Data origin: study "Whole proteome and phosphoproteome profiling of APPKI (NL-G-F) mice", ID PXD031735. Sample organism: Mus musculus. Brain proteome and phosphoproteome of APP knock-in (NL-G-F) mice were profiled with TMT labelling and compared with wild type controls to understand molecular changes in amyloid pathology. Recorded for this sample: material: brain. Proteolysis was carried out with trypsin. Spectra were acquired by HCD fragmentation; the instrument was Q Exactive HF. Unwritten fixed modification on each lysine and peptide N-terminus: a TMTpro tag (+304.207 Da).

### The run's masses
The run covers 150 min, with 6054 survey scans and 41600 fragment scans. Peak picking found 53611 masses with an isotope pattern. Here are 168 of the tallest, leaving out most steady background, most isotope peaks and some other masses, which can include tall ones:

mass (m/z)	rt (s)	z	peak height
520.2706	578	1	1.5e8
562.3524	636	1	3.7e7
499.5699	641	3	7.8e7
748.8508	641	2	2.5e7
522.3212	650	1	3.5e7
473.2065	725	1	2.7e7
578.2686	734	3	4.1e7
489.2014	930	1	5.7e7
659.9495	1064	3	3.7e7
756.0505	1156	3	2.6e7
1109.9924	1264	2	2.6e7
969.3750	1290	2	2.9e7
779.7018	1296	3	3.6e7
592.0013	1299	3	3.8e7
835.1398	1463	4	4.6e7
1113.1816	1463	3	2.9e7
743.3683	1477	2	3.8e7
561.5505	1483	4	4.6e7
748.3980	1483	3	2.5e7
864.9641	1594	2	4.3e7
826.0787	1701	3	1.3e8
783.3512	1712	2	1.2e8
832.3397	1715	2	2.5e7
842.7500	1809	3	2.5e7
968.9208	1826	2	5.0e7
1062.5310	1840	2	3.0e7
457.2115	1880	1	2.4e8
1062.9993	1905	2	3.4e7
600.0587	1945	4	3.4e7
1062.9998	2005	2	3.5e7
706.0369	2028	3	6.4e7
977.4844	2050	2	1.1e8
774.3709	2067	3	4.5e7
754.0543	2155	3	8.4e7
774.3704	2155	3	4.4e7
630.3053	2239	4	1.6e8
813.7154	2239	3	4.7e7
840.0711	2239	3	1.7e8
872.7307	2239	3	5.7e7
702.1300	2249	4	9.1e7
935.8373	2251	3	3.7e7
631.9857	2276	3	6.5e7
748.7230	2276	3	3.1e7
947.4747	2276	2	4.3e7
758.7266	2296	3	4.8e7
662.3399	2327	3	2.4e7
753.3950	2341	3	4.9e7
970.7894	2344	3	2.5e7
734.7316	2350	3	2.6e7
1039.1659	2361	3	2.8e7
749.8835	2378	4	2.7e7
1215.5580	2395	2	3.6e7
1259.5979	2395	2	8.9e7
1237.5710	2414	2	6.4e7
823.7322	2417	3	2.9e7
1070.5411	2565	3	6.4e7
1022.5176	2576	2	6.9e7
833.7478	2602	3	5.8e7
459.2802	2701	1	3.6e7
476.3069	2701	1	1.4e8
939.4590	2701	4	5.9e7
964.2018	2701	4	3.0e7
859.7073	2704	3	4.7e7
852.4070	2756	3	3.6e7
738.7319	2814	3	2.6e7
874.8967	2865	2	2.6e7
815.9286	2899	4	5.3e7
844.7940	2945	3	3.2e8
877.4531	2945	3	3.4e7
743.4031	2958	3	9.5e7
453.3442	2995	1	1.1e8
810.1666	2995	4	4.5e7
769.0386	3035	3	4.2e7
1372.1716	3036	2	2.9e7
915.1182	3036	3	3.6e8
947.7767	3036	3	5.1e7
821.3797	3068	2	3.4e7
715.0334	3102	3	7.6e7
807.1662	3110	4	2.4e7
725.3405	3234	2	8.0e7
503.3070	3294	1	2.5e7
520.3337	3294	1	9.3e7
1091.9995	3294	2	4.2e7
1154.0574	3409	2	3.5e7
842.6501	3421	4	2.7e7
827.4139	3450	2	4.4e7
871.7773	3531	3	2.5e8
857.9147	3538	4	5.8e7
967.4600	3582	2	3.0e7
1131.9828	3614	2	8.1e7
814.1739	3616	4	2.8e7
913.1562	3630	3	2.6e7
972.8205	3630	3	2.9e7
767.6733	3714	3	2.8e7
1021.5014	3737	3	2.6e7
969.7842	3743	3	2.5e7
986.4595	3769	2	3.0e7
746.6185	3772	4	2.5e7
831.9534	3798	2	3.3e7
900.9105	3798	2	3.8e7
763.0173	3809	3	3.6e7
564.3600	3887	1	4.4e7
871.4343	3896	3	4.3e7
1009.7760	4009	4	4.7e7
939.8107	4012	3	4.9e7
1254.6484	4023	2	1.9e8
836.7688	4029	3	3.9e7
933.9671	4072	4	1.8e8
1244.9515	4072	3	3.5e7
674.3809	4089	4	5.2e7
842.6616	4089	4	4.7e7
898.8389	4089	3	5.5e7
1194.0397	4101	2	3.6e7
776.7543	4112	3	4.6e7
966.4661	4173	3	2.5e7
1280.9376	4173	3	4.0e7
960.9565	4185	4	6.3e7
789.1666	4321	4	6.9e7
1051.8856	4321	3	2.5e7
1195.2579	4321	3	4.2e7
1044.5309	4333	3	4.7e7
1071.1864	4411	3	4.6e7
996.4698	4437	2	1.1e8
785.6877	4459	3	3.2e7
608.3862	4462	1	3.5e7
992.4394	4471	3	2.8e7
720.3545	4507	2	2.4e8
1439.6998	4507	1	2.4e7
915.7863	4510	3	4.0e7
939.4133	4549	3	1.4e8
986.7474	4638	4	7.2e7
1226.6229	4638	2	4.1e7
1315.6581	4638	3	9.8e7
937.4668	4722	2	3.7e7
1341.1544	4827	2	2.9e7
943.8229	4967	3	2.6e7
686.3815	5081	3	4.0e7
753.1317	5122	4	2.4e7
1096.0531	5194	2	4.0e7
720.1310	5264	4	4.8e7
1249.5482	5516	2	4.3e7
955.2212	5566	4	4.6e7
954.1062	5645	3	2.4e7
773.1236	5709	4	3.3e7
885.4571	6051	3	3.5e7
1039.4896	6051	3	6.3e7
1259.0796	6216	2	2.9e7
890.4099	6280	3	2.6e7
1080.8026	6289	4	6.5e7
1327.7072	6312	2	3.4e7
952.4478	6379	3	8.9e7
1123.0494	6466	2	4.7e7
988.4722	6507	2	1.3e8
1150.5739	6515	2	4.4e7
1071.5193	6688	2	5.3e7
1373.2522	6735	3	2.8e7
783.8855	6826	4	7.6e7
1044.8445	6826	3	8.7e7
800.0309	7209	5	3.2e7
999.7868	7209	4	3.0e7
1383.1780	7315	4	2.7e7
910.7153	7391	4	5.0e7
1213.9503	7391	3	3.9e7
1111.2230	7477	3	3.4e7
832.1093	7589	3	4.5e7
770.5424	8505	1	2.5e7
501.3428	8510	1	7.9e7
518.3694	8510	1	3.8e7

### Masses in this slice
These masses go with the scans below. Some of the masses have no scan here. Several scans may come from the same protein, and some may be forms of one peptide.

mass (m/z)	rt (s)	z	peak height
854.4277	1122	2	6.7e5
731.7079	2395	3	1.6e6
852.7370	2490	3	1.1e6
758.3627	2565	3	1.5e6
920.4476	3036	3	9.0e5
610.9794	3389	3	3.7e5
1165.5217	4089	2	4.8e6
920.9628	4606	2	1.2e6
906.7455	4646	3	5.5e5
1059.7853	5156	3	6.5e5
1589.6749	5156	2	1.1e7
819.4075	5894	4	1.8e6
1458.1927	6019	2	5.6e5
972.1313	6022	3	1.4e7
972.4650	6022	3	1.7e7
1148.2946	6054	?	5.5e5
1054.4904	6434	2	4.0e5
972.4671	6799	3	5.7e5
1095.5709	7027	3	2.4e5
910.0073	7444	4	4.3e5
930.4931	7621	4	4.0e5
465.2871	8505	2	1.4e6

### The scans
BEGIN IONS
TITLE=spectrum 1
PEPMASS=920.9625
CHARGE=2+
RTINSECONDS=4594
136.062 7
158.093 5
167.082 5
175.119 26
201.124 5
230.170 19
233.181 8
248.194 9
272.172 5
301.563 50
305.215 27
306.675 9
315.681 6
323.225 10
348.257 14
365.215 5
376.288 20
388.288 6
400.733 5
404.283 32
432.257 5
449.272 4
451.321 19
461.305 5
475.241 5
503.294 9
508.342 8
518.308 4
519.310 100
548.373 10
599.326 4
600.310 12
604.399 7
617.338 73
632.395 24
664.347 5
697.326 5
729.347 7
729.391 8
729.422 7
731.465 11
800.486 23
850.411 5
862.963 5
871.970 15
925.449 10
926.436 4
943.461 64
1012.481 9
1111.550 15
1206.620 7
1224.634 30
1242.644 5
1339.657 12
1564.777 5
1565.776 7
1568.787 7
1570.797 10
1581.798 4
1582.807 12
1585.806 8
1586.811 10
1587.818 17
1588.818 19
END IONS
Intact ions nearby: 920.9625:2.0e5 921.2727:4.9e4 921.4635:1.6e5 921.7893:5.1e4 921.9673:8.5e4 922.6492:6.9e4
Leading candidate: VDIVS(+79.97)PGGDNAGSLR
Probability: 99%
Source protein: G protein-regulated inducer of neurite outgrowth 1 (Gprin1, Q3UNH4)
Annotated peaks: b2 = 519.310 | y6 = 617.338 | y10 = 943.461 | b1 = 404.283 | y13-98 = 1224.634 | cleaved tag = 305.215 | y1 = 175.119 | b3 = 632.395 | b5-98 = 800.486 | a1 = 376.288 | precursor-98^2+ = 871.970 | y12-98 = 1111.550 | y14-98 = 1339.657 | y6-17 = 600.310 | b4 = 731.465 | y10-18 = 925.449 | y11-98 = 1012.481 | y5 = 503.294 | a3 = 604.399 | internal SL = 201.124 | y4 = 432.257 | y1-17 = 158.093 | y6-18 = 599.326 | y10-17 = 926.436

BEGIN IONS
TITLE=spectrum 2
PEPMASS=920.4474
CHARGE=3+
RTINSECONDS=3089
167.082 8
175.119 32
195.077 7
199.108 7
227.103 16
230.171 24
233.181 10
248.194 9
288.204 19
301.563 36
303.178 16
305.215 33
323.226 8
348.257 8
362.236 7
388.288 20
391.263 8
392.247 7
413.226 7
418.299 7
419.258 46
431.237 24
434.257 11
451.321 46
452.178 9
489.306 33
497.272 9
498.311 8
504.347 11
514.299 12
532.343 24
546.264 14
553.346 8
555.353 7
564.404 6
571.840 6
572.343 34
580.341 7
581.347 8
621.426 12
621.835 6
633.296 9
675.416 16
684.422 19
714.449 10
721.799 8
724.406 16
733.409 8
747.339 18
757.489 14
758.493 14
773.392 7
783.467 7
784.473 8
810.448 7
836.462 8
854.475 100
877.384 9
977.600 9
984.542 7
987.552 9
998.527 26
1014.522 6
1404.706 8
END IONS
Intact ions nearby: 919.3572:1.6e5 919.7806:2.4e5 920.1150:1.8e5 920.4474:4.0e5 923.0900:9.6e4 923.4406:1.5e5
Leading candidate: unidentified

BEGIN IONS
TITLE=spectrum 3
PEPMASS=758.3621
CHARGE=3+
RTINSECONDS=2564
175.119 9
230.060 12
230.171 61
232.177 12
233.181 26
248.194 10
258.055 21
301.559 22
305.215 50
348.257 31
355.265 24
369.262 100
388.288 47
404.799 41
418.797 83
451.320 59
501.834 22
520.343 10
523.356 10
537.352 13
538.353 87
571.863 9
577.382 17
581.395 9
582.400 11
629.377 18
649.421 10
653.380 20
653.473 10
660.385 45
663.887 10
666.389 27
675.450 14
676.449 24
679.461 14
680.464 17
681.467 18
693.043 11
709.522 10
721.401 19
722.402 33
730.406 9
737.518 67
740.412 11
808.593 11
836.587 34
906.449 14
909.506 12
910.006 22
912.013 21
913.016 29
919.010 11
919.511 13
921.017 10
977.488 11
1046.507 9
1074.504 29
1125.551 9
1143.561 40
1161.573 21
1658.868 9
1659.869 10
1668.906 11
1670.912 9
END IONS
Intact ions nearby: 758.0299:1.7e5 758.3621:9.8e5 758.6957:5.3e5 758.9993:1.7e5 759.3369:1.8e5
Leading candidate: KVPS(+79.97)AS(+79.97)DS(+79.97)DSK
Probability: 99%
Source protein: Hepatoma-derived growth factor-related protein 2 (Hdgfl2, Q3UMU9)
Annotated peaks: b1^2+ = 369.262 | y2 = 538.353 | b2^2+ = 418.797 | b1 = 737.518 | y1 = 451.320 | cleaved tag = 305.215 | b2 = 836.587 | y4-98 = 722.402 | b4-98^2+ = 501.834 | y3 = 653.380 | b5-98^2+ = 537.352 | a2 = 808.593 | a1 = 709.522 | y2-18 = 520.343

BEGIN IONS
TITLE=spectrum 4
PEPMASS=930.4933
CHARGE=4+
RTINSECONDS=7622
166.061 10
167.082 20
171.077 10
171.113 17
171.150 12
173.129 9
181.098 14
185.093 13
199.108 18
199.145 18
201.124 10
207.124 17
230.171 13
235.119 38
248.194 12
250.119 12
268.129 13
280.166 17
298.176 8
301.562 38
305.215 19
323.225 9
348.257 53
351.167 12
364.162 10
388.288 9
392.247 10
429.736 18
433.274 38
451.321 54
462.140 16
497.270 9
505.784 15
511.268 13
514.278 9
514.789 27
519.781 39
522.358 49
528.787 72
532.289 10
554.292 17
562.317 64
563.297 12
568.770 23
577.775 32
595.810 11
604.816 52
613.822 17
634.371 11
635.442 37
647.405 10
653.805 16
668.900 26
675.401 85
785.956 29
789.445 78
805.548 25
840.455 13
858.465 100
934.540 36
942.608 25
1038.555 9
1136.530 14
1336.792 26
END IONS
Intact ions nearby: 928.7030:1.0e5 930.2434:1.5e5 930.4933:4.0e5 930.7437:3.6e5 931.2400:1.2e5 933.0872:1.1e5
Leading candidate: QEINS(+79.97)PTS(+79.97)TVVVIPSIPHPSLN(+0.98)HGLLAK as its M+1 isotope
Probability: 60%
Other possibilities: QEINS(+79.97)PTST(+79.97)VVVIPSIPHPSLNHGLLAK as its M+2 isotope - 15%; QEINS(+79.97)PTS(+79.97)TVVVIPSIPHPSLNHGLLAK as its M+2 isotope - 5%
Source protein: Neurobeachin (Nbea, Q9EPN1), if the peptide is right
Annotated peaks, assuming the first: b5-98 = 858.465 | b3 = 675.401 | b4 = 789.445 | b2 = 562.317 | y1 = 451.321 | y2 = 522.358 | internal PH = 235.119 | b1 = 433.274 | y3 = 635.442 | y15-18^2+ = 934.540 | y12-18^2+ = 785.956 | y10-18^2+ = 668.900 | y10-18 = 1336.792 | y6 = 942.608 | y5 = 805.548 | internal PS-18 = 167.082 | cleaved tag = 305.215 | internal VV = 199.145 | internal PT = 199.108 | internal IPS-18 = 280.166 | internal PH-28 = 207.124 | internal GL = 171.113 | b7-18 = 1136.530 | internal PT-18 = 181.098 | internal PS = 185.093 | internal VV-28 = 171.150 | internal PSIPH = 532.289 | internal TV = 201.124 | a3 = 647.405 | internal TV-28 = 173.129 | internal IPS = 298.176

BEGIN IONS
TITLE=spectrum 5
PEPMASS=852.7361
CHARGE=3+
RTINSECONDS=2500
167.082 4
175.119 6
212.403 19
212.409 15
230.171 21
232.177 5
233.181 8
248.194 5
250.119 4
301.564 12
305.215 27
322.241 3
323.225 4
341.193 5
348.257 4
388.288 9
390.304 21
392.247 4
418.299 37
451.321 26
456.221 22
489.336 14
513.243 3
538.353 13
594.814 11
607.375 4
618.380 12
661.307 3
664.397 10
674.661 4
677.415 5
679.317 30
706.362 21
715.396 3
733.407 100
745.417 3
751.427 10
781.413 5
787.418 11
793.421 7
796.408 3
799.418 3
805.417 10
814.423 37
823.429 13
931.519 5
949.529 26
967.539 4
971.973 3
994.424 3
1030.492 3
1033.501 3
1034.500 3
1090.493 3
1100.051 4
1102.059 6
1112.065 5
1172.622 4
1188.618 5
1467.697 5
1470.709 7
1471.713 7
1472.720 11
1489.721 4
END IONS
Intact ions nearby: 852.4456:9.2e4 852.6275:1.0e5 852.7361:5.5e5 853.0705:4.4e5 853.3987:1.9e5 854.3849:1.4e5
Leading candidate: IAEDPSRDGPS(+79.97)PTSGS(+79.97)SK
Probability: 90%
Source protein: Ryanodine receptor 2 (Ryr2, E9Q401)
Annotated peaks: b4 = 733.407 | b1 = 418.299 | cleaved tag = 305.215 | y1 = 451.321 | y7-98 = 949.529 | internal DPSR = 456.221 | b11-98^2+ = 706.362 | a1 = 390.304 | b2 = 489.336 | y2 = 538.353 | b3 = 618.380 | b8^2+ = 594.814 | y5-98 = 751.427 | y4-98 = 664.397 | b13-98^2+ = 805.417 | internal PSR = 341.193 | b8 = 1188.618 | y3-98 = 607.375 | b4-18 = 715.396 | internal PSRDG = 513.243

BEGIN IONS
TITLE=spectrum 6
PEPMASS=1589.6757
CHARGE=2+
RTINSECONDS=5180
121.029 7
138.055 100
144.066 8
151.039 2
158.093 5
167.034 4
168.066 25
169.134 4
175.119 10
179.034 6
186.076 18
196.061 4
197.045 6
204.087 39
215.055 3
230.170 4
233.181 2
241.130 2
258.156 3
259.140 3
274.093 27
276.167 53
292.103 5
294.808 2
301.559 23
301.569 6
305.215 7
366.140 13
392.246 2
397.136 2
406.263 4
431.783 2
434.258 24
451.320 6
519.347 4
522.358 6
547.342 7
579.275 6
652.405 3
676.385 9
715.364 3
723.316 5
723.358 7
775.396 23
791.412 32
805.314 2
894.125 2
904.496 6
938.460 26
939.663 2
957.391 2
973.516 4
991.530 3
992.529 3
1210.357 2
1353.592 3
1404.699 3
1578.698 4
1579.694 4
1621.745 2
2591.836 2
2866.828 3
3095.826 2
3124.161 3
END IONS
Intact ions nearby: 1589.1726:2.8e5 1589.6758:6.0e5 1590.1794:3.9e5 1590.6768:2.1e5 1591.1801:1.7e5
Leading candidate: EIEDLSQS(+79.97)QS(+79.97)PESETDYPVSTDTR as its M+1 isotope
Probability: 45%
Other possibilities: EIEDLSQSQS(+79.97)PES(+79.97)ETDYPVSTDTR as its M+1 isotope - 10%; EIEDLSQSQS(+79.97)PESET(+79.97)DYPVSTDTR as its M+1 isotope - 10%; EIEDLSQS(+79.97)QSPES(+79.97)ETDYPVSTDTR as its M+1 isotope - 5%
Source protein: Neurobeachin (Nbea, Q9EPN1), if the peptide is right
Annotated peaks, assuming the first: y2 = 276.167 | b4 = 791.412 | y8 = 938.460 | b1 = 434.258 | y7 = 775.396 | y1 = 175.119 | b3 = 676.385 | b2 = 547.342 | cleaved tag = 305.215 | b5 = 904.496 | y5 = 579.275 | y1-17 = 158.093 | a1 = 406.263 | y14-18 M+1 = 1579.694 | y14-18 = 1578.698 | b6-18 = 973.516 | a2 = 519.347 | y2-17 = 259.140 | b6 M+1 = 992.529 | y2-18 = 258.156 | y12-17 = 1353.592 | b6 = 991.530

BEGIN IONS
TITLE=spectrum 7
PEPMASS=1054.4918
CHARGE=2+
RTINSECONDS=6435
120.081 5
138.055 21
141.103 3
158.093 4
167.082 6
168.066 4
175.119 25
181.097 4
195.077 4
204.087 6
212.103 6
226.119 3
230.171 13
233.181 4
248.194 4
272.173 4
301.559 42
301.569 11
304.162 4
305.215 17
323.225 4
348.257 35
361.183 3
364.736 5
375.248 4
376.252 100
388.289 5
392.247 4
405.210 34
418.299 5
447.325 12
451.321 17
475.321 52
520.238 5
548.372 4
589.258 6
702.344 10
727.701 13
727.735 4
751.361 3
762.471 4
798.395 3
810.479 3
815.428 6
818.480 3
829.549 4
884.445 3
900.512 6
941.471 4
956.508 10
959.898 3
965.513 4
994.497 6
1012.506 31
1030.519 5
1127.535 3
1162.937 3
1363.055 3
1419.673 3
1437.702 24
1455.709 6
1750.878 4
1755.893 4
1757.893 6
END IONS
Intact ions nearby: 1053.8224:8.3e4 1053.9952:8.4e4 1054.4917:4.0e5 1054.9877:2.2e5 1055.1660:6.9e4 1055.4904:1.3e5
Leading candidate: AVPNVDAGS(+79.97)IIS(+79.97)DTER
Probability: 99%
Source protein: Neurobeachin (Nbea, Q9EPN1)
Annotated peaks: b1 = 376.252 | b2 = 475.321 | a1 = 348.257 | y3 = 405.210 | y1 = 175.119 | cleaved tag = 305.215 | a2 = 447.325 | y6-98 = 702.344 | y7-98 = 815.428 | y5-98 = 589.258 | b6 = 900.512 | internal PN = 212.103 | y4 = 520.238 | y1-17 = 158.093 | y2 = 304.162

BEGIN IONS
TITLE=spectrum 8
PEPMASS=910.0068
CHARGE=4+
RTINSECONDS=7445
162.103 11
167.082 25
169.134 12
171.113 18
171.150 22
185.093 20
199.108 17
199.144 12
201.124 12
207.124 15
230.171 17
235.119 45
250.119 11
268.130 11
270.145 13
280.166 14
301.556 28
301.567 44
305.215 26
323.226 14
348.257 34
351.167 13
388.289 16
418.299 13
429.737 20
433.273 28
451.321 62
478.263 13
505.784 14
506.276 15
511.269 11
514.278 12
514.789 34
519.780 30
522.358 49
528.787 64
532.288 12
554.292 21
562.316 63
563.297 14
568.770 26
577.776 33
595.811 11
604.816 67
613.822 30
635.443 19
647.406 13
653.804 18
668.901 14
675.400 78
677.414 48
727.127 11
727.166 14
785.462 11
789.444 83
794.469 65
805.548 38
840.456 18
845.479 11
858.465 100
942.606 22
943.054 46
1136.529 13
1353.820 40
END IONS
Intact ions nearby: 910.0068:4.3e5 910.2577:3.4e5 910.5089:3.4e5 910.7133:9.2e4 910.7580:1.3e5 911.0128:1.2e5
Leading candidate: QEINS(+79.97)PTSTVVVIPSIPHPSLNHGLLAK
Probability: 90%
Source protein: Neurobeachin (Nbea, Q9EPN1)
Annotated peaks: b5-98 = 858.465 | b4 = 789.444 | b3 = 675.400 | y12^2+ = 794.469 | b2 = 562.316 | y1 = 451.321 | y2 = 522.358 | y10^2+ = 677.414 | y15^2+ = 943.054 | internal PH = 235.119 | y10 = 1353.820 | y5 = 805.548 | b1 = 433.273 | cleaved tag = 305.215 | internal PS-18 = 167.082 | y6 = 942.606 | internal VV-28 = 171.150 | internal PS = 185.093 | y3 = 635.443 | internal GL = 171.113 | internal PT = 199.108 | internal PH-28 = 207.124 | y10-17^2+ = 668.901 | a3 = 647.406 | b7-18 = 1136.529 | internal VV = 199.144 | internal PSIPH = 532.288 | internal TV = 201.124 | y12-18^2+ = 785.462

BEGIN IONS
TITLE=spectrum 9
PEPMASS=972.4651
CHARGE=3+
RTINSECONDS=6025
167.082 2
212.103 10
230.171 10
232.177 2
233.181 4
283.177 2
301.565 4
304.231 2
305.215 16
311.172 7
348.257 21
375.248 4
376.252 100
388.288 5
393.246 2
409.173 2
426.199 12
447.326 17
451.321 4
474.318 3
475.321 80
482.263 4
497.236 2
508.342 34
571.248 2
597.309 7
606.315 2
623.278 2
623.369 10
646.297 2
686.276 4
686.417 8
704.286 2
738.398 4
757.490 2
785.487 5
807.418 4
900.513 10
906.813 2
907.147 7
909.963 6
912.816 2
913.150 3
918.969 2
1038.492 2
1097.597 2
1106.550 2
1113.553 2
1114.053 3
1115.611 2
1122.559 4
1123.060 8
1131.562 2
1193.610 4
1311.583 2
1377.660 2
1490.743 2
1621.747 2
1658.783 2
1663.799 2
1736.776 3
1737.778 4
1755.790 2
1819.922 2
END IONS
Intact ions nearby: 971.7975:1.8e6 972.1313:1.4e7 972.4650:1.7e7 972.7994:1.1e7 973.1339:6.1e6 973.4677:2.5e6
Leading candidate: AVPNVDAGSIIS(+79.97)DTERS(+79.97)DDGK as its M+1 isotope
Probability: 80%
Other possibilities: AVPNVDAGS(+79.97)IISDTERS(+79.97)DDGK as its M+1 isotope - 15%
Source protein: Neurobeachin (Nbea, Q9EPN1)
Annotated peaks, assuming the first: b1 = 376.252 | b2 = 475.321 | y2 = 508.342 | a1 = 348.257 | a2 = 447.326 | cleaved tag = 305.215 | internal PNVD = 426.199 | b6 = 900.513 | internal PN = 212.103 | y3 = 623.369 | b4 = 686.417 | y8-98^2+ = 597.309 | internal VPN = 311.172 | b5 = 785.487 | y1 = 451.321 | y5-98 = 807.418 | y6-98^2+ = 482.263 | y8-98 = 1193.610 | y4 = 738.398 | y8^2+ = 646.297 | a5 = 757.490 | internal PNVDA = 497.236 | b9-18 = 1097.597 | b9 = 1115.611

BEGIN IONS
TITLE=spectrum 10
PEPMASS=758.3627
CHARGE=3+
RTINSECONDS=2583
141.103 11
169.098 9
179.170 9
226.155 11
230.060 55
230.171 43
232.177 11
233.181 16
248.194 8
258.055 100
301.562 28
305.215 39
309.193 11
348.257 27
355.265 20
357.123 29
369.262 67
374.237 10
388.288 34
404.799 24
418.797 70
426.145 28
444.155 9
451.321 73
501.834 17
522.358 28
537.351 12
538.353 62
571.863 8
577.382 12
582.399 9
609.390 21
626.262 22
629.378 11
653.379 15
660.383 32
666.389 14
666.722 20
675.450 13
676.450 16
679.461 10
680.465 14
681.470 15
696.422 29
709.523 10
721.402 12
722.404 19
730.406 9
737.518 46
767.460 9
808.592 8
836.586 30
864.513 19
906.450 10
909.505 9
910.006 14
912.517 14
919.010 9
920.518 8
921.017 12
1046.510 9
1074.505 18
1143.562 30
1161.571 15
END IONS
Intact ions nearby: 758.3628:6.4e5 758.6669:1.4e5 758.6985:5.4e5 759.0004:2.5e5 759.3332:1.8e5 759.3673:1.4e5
Same precursor as scan 3 and at about the same time. Recurring here: that scan's b1, b1^2+, b2, b2^2+, y1, y2 and y3.
Leading candidate: KVPS(+79.97)AS(+79.97)DS(+79.97)DSK
Probability: 99%
Source protein: Hepatoma-derived growth factor-related protein 2 (Hdgfl2, Q3UMU9)
Annotated peaks: y1 = 451.321 | b2^2+ = 418.797 | b1^2+ = 369.262 | y2 = 538.353 | b1 = 737.518 | cleaved tag = 305.215 | b2 = 836.586 | y4-98 = 722.404 | b4-98^2+ = 501.834 | y3 = 653.379 | b5-98^2+ = 537.351 | a1 = 709.523 | a2 = 808.592

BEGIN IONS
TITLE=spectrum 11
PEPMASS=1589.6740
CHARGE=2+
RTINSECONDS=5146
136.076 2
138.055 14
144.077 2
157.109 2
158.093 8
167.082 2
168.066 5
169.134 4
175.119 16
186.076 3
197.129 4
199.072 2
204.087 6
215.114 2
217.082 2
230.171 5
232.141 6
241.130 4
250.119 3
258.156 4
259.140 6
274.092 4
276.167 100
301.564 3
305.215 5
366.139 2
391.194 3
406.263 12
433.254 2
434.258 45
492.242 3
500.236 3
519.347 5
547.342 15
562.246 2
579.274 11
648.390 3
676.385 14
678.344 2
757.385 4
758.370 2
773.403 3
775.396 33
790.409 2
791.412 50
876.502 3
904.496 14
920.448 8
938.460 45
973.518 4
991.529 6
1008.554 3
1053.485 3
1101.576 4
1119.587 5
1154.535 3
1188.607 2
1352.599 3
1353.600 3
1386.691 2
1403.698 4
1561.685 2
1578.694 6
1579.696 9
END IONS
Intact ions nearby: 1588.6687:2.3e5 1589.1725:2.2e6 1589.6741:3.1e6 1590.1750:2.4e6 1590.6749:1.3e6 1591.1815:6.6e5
Leading candidate: EIEDLSQSQS(+79.97)PES(+79.97)ETDYPVSTDTR as its M+1 isotope
Probability: 70%
Other possibilities: EIEDLSQS(+79.97)QSPES(+79.97)ETDYPVSTDTR as its M+1 isotope - 25%
Source protein: Neurobeachin (Nbea, Q9EPN1)
Annotated peaks, assuming the first: y2 = 276.167 | b4 = 791.412 | y8 = 938.460 | b1 = 434.258 | y7 = 775.396 | y1 = 175.119 | b2 = 547.342 | b3 = 676.385 | b5 = 904.496 | a1 = 406.263 | y5 = 579.274 | y14-98 M+1 = 1579.696 | y1-17 = 158.093 | y8-18 = 920.448 | y2-17 = 259.140 | b6 = 991.529 | y14-98 = 1578.694 | a2 = 519.347 | b7 = 1119.587 | cleaved tag = 305.215 | b6-18 = 973.518 | y2-18 = 258.156 | internal PV = 197.129 | internal PV-28 = 169.134 | b7-18 = 1101.576 | y7-18 = 757.385 | b10-98 = 1403.698 | internal PVSTD = 500.236 | a3 = 648.390 | y3 = 391.194 | y12-98 M+1 = 1353.600 | y10 = 1154.535 | y9 = 1053.485 | b4-18 = 773.403 | a5 = 876.502 | y12-98 = 1352.599 | y4 = 492.242 | immonium Y = 136.076 | internal TD-18 = 199.072 | y7-17 = 758.370 | y5-17 = 562.246 | internal TD = 217.082 | y1-18 = 157.109 | y6 = 678.344 | b8-18 = 1188.607

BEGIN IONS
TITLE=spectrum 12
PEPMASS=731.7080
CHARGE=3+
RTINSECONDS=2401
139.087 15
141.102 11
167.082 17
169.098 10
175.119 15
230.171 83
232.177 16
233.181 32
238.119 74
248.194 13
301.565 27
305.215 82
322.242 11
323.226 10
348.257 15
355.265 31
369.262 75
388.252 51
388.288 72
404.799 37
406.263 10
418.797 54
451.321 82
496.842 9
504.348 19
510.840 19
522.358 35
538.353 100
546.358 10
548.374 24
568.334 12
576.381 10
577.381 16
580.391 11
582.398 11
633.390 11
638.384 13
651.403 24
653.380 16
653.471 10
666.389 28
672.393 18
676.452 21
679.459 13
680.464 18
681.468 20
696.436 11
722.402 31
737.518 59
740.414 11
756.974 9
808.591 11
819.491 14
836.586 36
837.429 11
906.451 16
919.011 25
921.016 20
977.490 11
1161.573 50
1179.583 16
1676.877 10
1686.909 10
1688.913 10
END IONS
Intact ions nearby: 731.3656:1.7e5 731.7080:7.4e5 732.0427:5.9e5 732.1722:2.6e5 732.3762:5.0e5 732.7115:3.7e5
Against scan 3, this peptide measures about 79.96 Da lighter. The peaks in common include scan 3's b1, b1^2+, b2, b2^2+, y1, y2 and y3.
Leading candidate: KVPSAS(+79.97)DS(+79.97)DSK
Probability: 99%
Source protein: Hepatoma-derived growth factor-related protein 2 (Hdgfl2, Q3UMU9)
Annotated peaks: y2 = 538.353 | y1 = 451.321 | cleaved tag = 305.215 | b1^2+ = 369.262 | b1 = 737.518 | b2^2+ = 418.797 | b2 = 836.586 | y4-98 = 722.402 | b4^2+ = 510.840 | y3 = 653.380 | b7-98^2+ = 638.384 | y5-98 = 837.429 | a2 = 808.591 | b5^2+ = 546.358

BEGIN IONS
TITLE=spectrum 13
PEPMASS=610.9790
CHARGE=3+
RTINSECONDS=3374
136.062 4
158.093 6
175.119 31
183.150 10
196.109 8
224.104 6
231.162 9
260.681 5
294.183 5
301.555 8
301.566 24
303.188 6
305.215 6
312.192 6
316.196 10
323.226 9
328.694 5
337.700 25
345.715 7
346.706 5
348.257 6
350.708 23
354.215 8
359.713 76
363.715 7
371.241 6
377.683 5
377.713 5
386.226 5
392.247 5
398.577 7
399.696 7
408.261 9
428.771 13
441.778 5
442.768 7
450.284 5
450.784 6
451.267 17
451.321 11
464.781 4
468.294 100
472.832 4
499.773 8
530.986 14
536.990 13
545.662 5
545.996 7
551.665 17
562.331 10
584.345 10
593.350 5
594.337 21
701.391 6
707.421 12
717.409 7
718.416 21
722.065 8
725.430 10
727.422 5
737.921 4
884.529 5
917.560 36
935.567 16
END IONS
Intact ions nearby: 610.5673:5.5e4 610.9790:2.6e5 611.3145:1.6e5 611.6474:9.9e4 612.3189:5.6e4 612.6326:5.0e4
Leading candidate: RSTS(+79.97)PIIGS(+79.97)PPVR
Probability: 70%
Other possibilities: RS(+79.97)TSPIIGS(+79.97)PPVR - 15%; RST(+79.97)SPIIGS(+79.97)PPVR - 15%
Source protein: Protein PAT1 homolog 1 (Patl1, Q3TC46)
Annotated peaks, assuming the first: y4 = 468.294 | b4-98^2+ = 359.713 | y9-98 = 917.560 | y1 = 175.119 | y6-98 = 594.337 | b4-98 = 718.416 | y4-17 = 451.267 | y7-98 = 707.421 | b3-18^2+ = 316.196 | b1^2+ = 231.162 | y3-17 = 354.215 | b4-18^2+ = 399.696 | cleaved tag = 305.215 | y3 = 371.241 | y1-17 = 158.093 | internal PPV = 294.183 | y4-18 = 450.284 | b6-98^2+ = 464.781

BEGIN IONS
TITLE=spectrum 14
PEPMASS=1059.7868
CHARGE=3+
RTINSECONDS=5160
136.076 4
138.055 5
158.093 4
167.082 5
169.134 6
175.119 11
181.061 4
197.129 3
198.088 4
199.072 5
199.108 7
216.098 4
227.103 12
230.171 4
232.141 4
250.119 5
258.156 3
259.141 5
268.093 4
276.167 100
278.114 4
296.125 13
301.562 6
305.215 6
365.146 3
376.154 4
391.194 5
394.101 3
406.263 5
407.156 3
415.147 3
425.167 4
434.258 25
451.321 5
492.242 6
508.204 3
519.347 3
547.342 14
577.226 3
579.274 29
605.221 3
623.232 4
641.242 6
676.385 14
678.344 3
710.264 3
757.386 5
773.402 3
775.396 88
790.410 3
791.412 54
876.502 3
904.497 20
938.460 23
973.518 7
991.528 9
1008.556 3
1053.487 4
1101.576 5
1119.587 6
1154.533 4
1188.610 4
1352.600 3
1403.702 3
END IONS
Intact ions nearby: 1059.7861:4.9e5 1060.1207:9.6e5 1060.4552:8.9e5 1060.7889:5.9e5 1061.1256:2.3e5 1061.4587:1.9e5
Leading candidate: EIEDLSQSQS(+79.97)PES(+79.97)ETDYPVSTDTR
Probability: 70%
Other possibilities: EIEDLSQS(+79.97)QSPES(+79.97)ETDYPVSTDTR - 20%
Source protein: Neurobeachin (Nbea, Q9EPN1)
Annotated peaks, assuming the first: y2 = 276.167 | y7 = 775.396 | b4 = 791.412 | y5 = 579.274 | b1 = 434.258 | y8 = 938.460 | b5 = 904.497 | b2 = 547.342 | b3 = 676.385 | internal PE = 227.103 | y1 = 175.119 | b6 = 991.528 | b6-18 = 973.518 | internal PE-28 = 199.108 | internal PV-28 = 169.134 | b7 = 1119.587 | y4 = 492.242 | cleaved tag = 305.215 | y3 = 391.194 | y7-18 = 757.386 | y2-17 = 259.141 | a1 = 406.263 | b7-18 = 1101.576 | internal DYP = 376.154 | y9 = 1053.487 | y1-17 = 158.093 | b8-18 = 1188.610 | y10 = 1154.533 | internal SQ = 216.098 | immonium Y = 136.076 | internal SQ-18 = 198.088 | a2 = 519.347 | y6 = 678.344 | internal S(+79.97)PE = 394.101 | b4-18 = 773.402 | y2-18 = 258.156 | y12-98 = 1352.600 | internal PV = 197.129 | b10-98 = 1403.702 | a5 = 876.502

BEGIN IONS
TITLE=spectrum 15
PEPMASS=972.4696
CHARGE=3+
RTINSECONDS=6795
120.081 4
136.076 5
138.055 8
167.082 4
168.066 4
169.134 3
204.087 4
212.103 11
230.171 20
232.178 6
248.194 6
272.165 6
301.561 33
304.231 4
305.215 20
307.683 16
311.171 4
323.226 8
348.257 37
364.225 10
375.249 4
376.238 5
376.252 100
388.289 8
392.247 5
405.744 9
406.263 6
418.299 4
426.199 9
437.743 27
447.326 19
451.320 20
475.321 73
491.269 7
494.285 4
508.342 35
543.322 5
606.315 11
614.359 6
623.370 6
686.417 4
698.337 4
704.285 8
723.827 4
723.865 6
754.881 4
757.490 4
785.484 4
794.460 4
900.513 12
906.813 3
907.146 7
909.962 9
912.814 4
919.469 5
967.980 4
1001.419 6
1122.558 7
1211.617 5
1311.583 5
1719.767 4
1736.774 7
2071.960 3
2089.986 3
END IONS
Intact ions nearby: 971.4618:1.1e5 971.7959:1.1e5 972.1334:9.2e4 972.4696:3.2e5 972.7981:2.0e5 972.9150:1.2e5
Leading candidate: AVPNVDAGS(+79.97)IIS(+79.97)DTERSDDGK as its M+1 isotope
Probability: 99%
Source protein: Neurobeachin (Nbea, Q9EPN1)
Annotated peaks: b1 = 376.252 | b2 = 475.321 | a1 = 348.257 | y2 = 508.342 | y1 = 451.320 | cleaved tag = 305.215 | a2 = 447.326 | b6 = 900.513 | internal PN = 212.103 | y8^2+ = 606.315 | internal PNVD = 426.199 | y6^2+ = 491.269 | y3 = 623.370 | y8 = 1211.617 | b5 = 785.484 | b4 = 686.417 | y11-98^2+ = 754.881 | internal VPN = 311.171 | y10-98^2+ = 698.337 | a5 = 757.490 | b16-18 = 2071.960

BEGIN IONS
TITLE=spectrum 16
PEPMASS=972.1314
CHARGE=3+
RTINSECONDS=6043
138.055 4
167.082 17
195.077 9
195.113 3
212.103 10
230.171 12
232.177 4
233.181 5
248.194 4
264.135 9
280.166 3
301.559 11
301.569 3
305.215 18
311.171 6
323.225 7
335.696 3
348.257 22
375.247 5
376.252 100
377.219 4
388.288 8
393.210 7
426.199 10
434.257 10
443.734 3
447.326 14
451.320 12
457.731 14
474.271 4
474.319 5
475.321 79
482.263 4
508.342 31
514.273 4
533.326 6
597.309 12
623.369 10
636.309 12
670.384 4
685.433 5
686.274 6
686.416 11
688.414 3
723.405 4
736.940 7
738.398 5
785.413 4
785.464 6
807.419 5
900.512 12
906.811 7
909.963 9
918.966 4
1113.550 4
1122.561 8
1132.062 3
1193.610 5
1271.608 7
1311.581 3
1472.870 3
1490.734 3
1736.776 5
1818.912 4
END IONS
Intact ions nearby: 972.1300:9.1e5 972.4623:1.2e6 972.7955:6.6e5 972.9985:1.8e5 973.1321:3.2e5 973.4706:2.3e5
Compared with scan 7, the neutral mass is about 806.40 Da heavier. Recurring here: scan 7's b1, b2 and b6.
Leading candidate: AVPNVDAGS(+79.97)IISDTERS(+79.97)DDGK
Probability: 60%
Other possibilities: AVPNVDAGSIIS(+79.97)DTERS(+79.97)DDGK - 35%
Source protein: Neurobeachin (Nbea, Q9EPN1)
Annotated peaks, assuming the first: b1 = 376.252 | b2 = 475.321 | y2 = 508.342 | a1 = 348.257 | cleaved tag = 305.215 | a2 = 447.326 | y8-98^2+ = 597.309 | b6 = 900.512 | y1 = 451.320 | b4 = 686.416 | internal PNVD = 426.199 | internal PN = 212.103 | y3 = 623.369 | internal VPN = 311.171 | y4 = 738.398 | y5-98 = 807.419 | y8-98 = 1193.610 | y6-98^2+ = 482.263

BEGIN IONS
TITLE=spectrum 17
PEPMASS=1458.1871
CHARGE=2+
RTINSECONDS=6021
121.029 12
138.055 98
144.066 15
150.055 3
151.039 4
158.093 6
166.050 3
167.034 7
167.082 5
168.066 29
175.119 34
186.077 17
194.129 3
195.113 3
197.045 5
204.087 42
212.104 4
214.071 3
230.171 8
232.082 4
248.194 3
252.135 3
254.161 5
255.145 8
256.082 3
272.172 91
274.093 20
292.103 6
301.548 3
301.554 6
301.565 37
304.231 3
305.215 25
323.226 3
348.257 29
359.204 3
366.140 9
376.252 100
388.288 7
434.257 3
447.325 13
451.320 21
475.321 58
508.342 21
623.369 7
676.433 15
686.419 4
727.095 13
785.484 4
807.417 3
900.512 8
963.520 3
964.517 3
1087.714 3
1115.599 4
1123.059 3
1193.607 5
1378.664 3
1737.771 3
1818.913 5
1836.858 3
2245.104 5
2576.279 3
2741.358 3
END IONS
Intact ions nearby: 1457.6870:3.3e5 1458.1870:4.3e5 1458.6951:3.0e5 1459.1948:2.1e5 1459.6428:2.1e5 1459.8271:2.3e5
Leading candidate: AVPNVDAGSIIS(+79.97)DTERS(+79.97)DDGK as its M+1 isotope
Probability: 85%
Other possibilities: AVPNVDAGSIIS(+79.97)DT(+79.97)ERSDDGK as its M+1 isotope - 5%
Source protein: Neurobeachin (Nbea, Q9EPN1)
Annotated peaks, assuming the first: b1 = 376.252 | b2 = 475.321 | a1 = 348.257 | cleaved tag = 305.215 | y2 = 508.342 | y1 = 451.320 | a2 = 447.325 | b6 = 900.512 | y3 = 623.369 | y8-98 = 1193.607 | b9 = 1115.599 | b5 = 785.484 | b4 = 686.419 | y6-98 M+1 = 964.517 | y6-98 = 963.520 | y5-98 = 807.417 | b15-17 = 1836.858

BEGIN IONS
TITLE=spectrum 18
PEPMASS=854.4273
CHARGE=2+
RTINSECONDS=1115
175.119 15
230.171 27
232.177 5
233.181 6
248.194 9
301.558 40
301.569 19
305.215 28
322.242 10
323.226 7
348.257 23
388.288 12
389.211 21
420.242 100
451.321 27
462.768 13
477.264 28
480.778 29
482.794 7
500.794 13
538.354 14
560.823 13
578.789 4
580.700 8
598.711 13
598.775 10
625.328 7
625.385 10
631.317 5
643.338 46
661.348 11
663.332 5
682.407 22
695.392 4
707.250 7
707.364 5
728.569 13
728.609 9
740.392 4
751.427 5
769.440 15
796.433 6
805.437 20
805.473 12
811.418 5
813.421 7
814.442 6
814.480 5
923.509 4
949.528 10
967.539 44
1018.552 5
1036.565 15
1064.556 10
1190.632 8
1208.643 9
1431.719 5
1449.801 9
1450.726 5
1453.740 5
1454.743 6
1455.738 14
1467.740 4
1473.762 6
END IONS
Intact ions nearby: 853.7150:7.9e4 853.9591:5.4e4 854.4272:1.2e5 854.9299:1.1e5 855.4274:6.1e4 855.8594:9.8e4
Leading candidate: DGPS(+79.97)PTSGSSK
Probability: 98%
Source protein: Ryanodine receptor 2 (Ryr2, E9Q401)
Annotated peaks: b1 = 420.242 | b4-98 = 643.338 | y7 = 967.539 | cleaved tag = 305.215 | b2 = 477.264 | y1 = 451.321 | y4 = 682.407 | precursor-98^2+ = 805.437 | y5 = 769.440 | y8-98 = 1036.565 | y2 = 538.354 | y3 = 625.385 | y7-18 = 949.528 | y10-98 = 1190.632 | y5-18 = 751.427 | b5-98 = 740.392

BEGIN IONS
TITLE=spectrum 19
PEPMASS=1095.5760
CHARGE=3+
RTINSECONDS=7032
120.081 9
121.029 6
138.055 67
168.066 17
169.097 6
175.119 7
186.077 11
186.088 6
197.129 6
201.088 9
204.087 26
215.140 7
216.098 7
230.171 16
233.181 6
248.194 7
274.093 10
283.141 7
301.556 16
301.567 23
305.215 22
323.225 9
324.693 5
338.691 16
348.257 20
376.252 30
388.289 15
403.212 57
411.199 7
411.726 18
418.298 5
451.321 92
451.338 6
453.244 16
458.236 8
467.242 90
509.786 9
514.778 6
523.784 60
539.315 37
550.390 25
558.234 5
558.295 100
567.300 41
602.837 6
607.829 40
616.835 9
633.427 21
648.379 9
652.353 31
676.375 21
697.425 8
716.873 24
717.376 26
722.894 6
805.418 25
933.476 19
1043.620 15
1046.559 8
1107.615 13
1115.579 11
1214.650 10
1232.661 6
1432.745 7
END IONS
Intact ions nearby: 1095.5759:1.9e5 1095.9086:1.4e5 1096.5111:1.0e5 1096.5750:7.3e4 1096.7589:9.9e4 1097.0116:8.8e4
Leading candidate: no peptide assigned

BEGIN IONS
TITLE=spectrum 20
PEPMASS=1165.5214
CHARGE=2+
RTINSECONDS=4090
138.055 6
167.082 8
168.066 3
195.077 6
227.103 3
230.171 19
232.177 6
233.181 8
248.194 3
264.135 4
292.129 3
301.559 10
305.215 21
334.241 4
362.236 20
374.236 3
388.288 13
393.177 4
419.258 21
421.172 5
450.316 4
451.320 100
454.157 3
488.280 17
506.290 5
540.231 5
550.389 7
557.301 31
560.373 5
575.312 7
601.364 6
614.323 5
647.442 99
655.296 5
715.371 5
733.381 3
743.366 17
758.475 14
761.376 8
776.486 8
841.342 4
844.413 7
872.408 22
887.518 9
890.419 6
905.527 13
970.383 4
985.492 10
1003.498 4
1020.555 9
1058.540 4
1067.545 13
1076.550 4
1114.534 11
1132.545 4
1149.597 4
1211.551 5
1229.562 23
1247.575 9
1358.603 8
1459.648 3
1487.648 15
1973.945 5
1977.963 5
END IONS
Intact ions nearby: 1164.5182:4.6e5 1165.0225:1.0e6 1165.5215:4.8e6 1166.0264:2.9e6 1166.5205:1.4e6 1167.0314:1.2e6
Leading candidate: GGS(+79.97)S(+79.97)GEELEDEEPVK
Probability: 99%
Source protein: Hepatoma-derived growth factor-related protein 2 (Hdgfl2, Q3UMU9)
Annotated peaks: y1 = 451.320 | y3 = 647.442 | cleaved tag = 305.215 | b2 = 419.258 | b1 = 362.236 | b3-98 = 488.280 | y4-18 = 758.475 | y5 = 905.527 | y5-18 = 887.518 | y6 = 1020.555 | y4 = 776.486 | y2 = 550.389 | b6-98 = 841.342 | a1 = 334.241 | b7-98 = 970.383 | y7 = 1149.597 | internal EP = 227.103

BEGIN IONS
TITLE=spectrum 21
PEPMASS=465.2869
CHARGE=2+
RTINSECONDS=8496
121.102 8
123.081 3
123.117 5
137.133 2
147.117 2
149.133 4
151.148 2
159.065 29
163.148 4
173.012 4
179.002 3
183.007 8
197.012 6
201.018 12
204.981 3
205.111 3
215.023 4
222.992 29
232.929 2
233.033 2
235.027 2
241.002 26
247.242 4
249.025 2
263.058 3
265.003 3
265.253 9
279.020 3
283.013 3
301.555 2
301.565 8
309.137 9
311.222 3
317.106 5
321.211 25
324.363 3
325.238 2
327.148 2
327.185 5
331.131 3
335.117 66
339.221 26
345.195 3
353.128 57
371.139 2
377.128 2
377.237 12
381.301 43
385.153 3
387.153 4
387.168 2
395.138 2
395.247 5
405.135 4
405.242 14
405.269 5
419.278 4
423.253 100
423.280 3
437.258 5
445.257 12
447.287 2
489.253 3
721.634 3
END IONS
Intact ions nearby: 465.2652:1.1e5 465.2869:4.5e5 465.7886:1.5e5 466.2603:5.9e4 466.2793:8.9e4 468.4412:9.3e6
Leading candidate: none found

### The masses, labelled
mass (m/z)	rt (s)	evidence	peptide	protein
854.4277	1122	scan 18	DGPS(+79.97)PTSGSSK	Ryr2
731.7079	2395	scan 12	KVPSAS(+79.97)DS(+79.97)DSK	Hdgfl2
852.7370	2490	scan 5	IAEDPSRDGPS(+79.97)PTSGS(+79.97)SK	Ryr2
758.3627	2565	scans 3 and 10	KVPS(+79.97)AS(+79.97)DS(+79.97)DSK	Hdgfl2
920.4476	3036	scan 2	no label	-
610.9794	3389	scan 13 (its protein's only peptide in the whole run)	RSTS(+79.97)PIIGS(+79.97)PPVR (site uncertain)	Patl1 (rests on one peptide)
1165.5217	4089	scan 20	GGS(+79.97)S(+79.97)GEELEDEEPVK	Hdgfl2
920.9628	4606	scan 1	VDIVS(+79.97)PGGDNAGSLR	Gprin1
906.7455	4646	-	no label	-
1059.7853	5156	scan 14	EIEDLSQSQS(+79.97)PES(+79.97)ETDYPVSTDTR (site uncertain)	Nbea
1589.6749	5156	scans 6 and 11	EIEDLSQSQS(+79.97)PES(+79.97)ETDYPVSTDTR as its M+1 isotope (site uncertain)	Nbea
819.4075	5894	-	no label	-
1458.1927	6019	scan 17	AVPNVDAGSIIS(+79.97)DTERS(+79.97)DDGK as its M+1 isotope (site uncertain)	Nbea
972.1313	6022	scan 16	AVPNVDAGS(+79.97)IISDTERS(+79.97)DDGK (site uncertain)	Nbea
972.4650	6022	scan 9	AVPNVDAGSIIS(+79.97)DTERS(+79.97)DDGK as its M+1 isotope (site uncertain)	Nbea
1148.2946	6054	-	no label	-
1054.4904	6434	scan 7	AVPNVDAGS(+79.97)IIS(+79.97)DTER	Nbea
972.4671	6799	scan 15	AVPNVDAGS(+79.97)IIS(+79.97)DTERSDDGK as its M+1 isotope	Nbea
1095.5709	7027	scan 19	no label	-
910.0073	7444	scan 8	QEINS(+79.97)PTSTVVVIPSIPHPSLNHGLLAK	Nbea
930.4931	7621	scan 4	QEINS(+79.97)PTS(+79.97)TVVVIPSIPHPSLN(+0.98)HGLLAK as its M+1 isotope (uncertain)	Nbea, if the peptide is right
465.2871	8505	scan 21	no label	-

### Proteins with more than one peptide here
- Scans 3, 10, 12 and 20: 2 peptides of Hepatoma-derived growth factor-related protein 2 (Hdgfl2, Q3UMU9). These scans cover residues 226-236 and 364-378 of its 669 residues.
- Scans 5 and 18: 2 peptides of Ryanodine receptor 2 (Ryr2, E9Q401). These scans cover residues 2352-2369 of its 4966 residues.
- Scans 7, 8, 9, 11, 14, 15, 16 and 17: 4 peptides of Neurobeachin (Nbea, Q9EPN1). These scans cover residues 992-1015, 1241-1261 and 1592-1619 of its 2936 residues. Scans 4 and 6 may belong here too.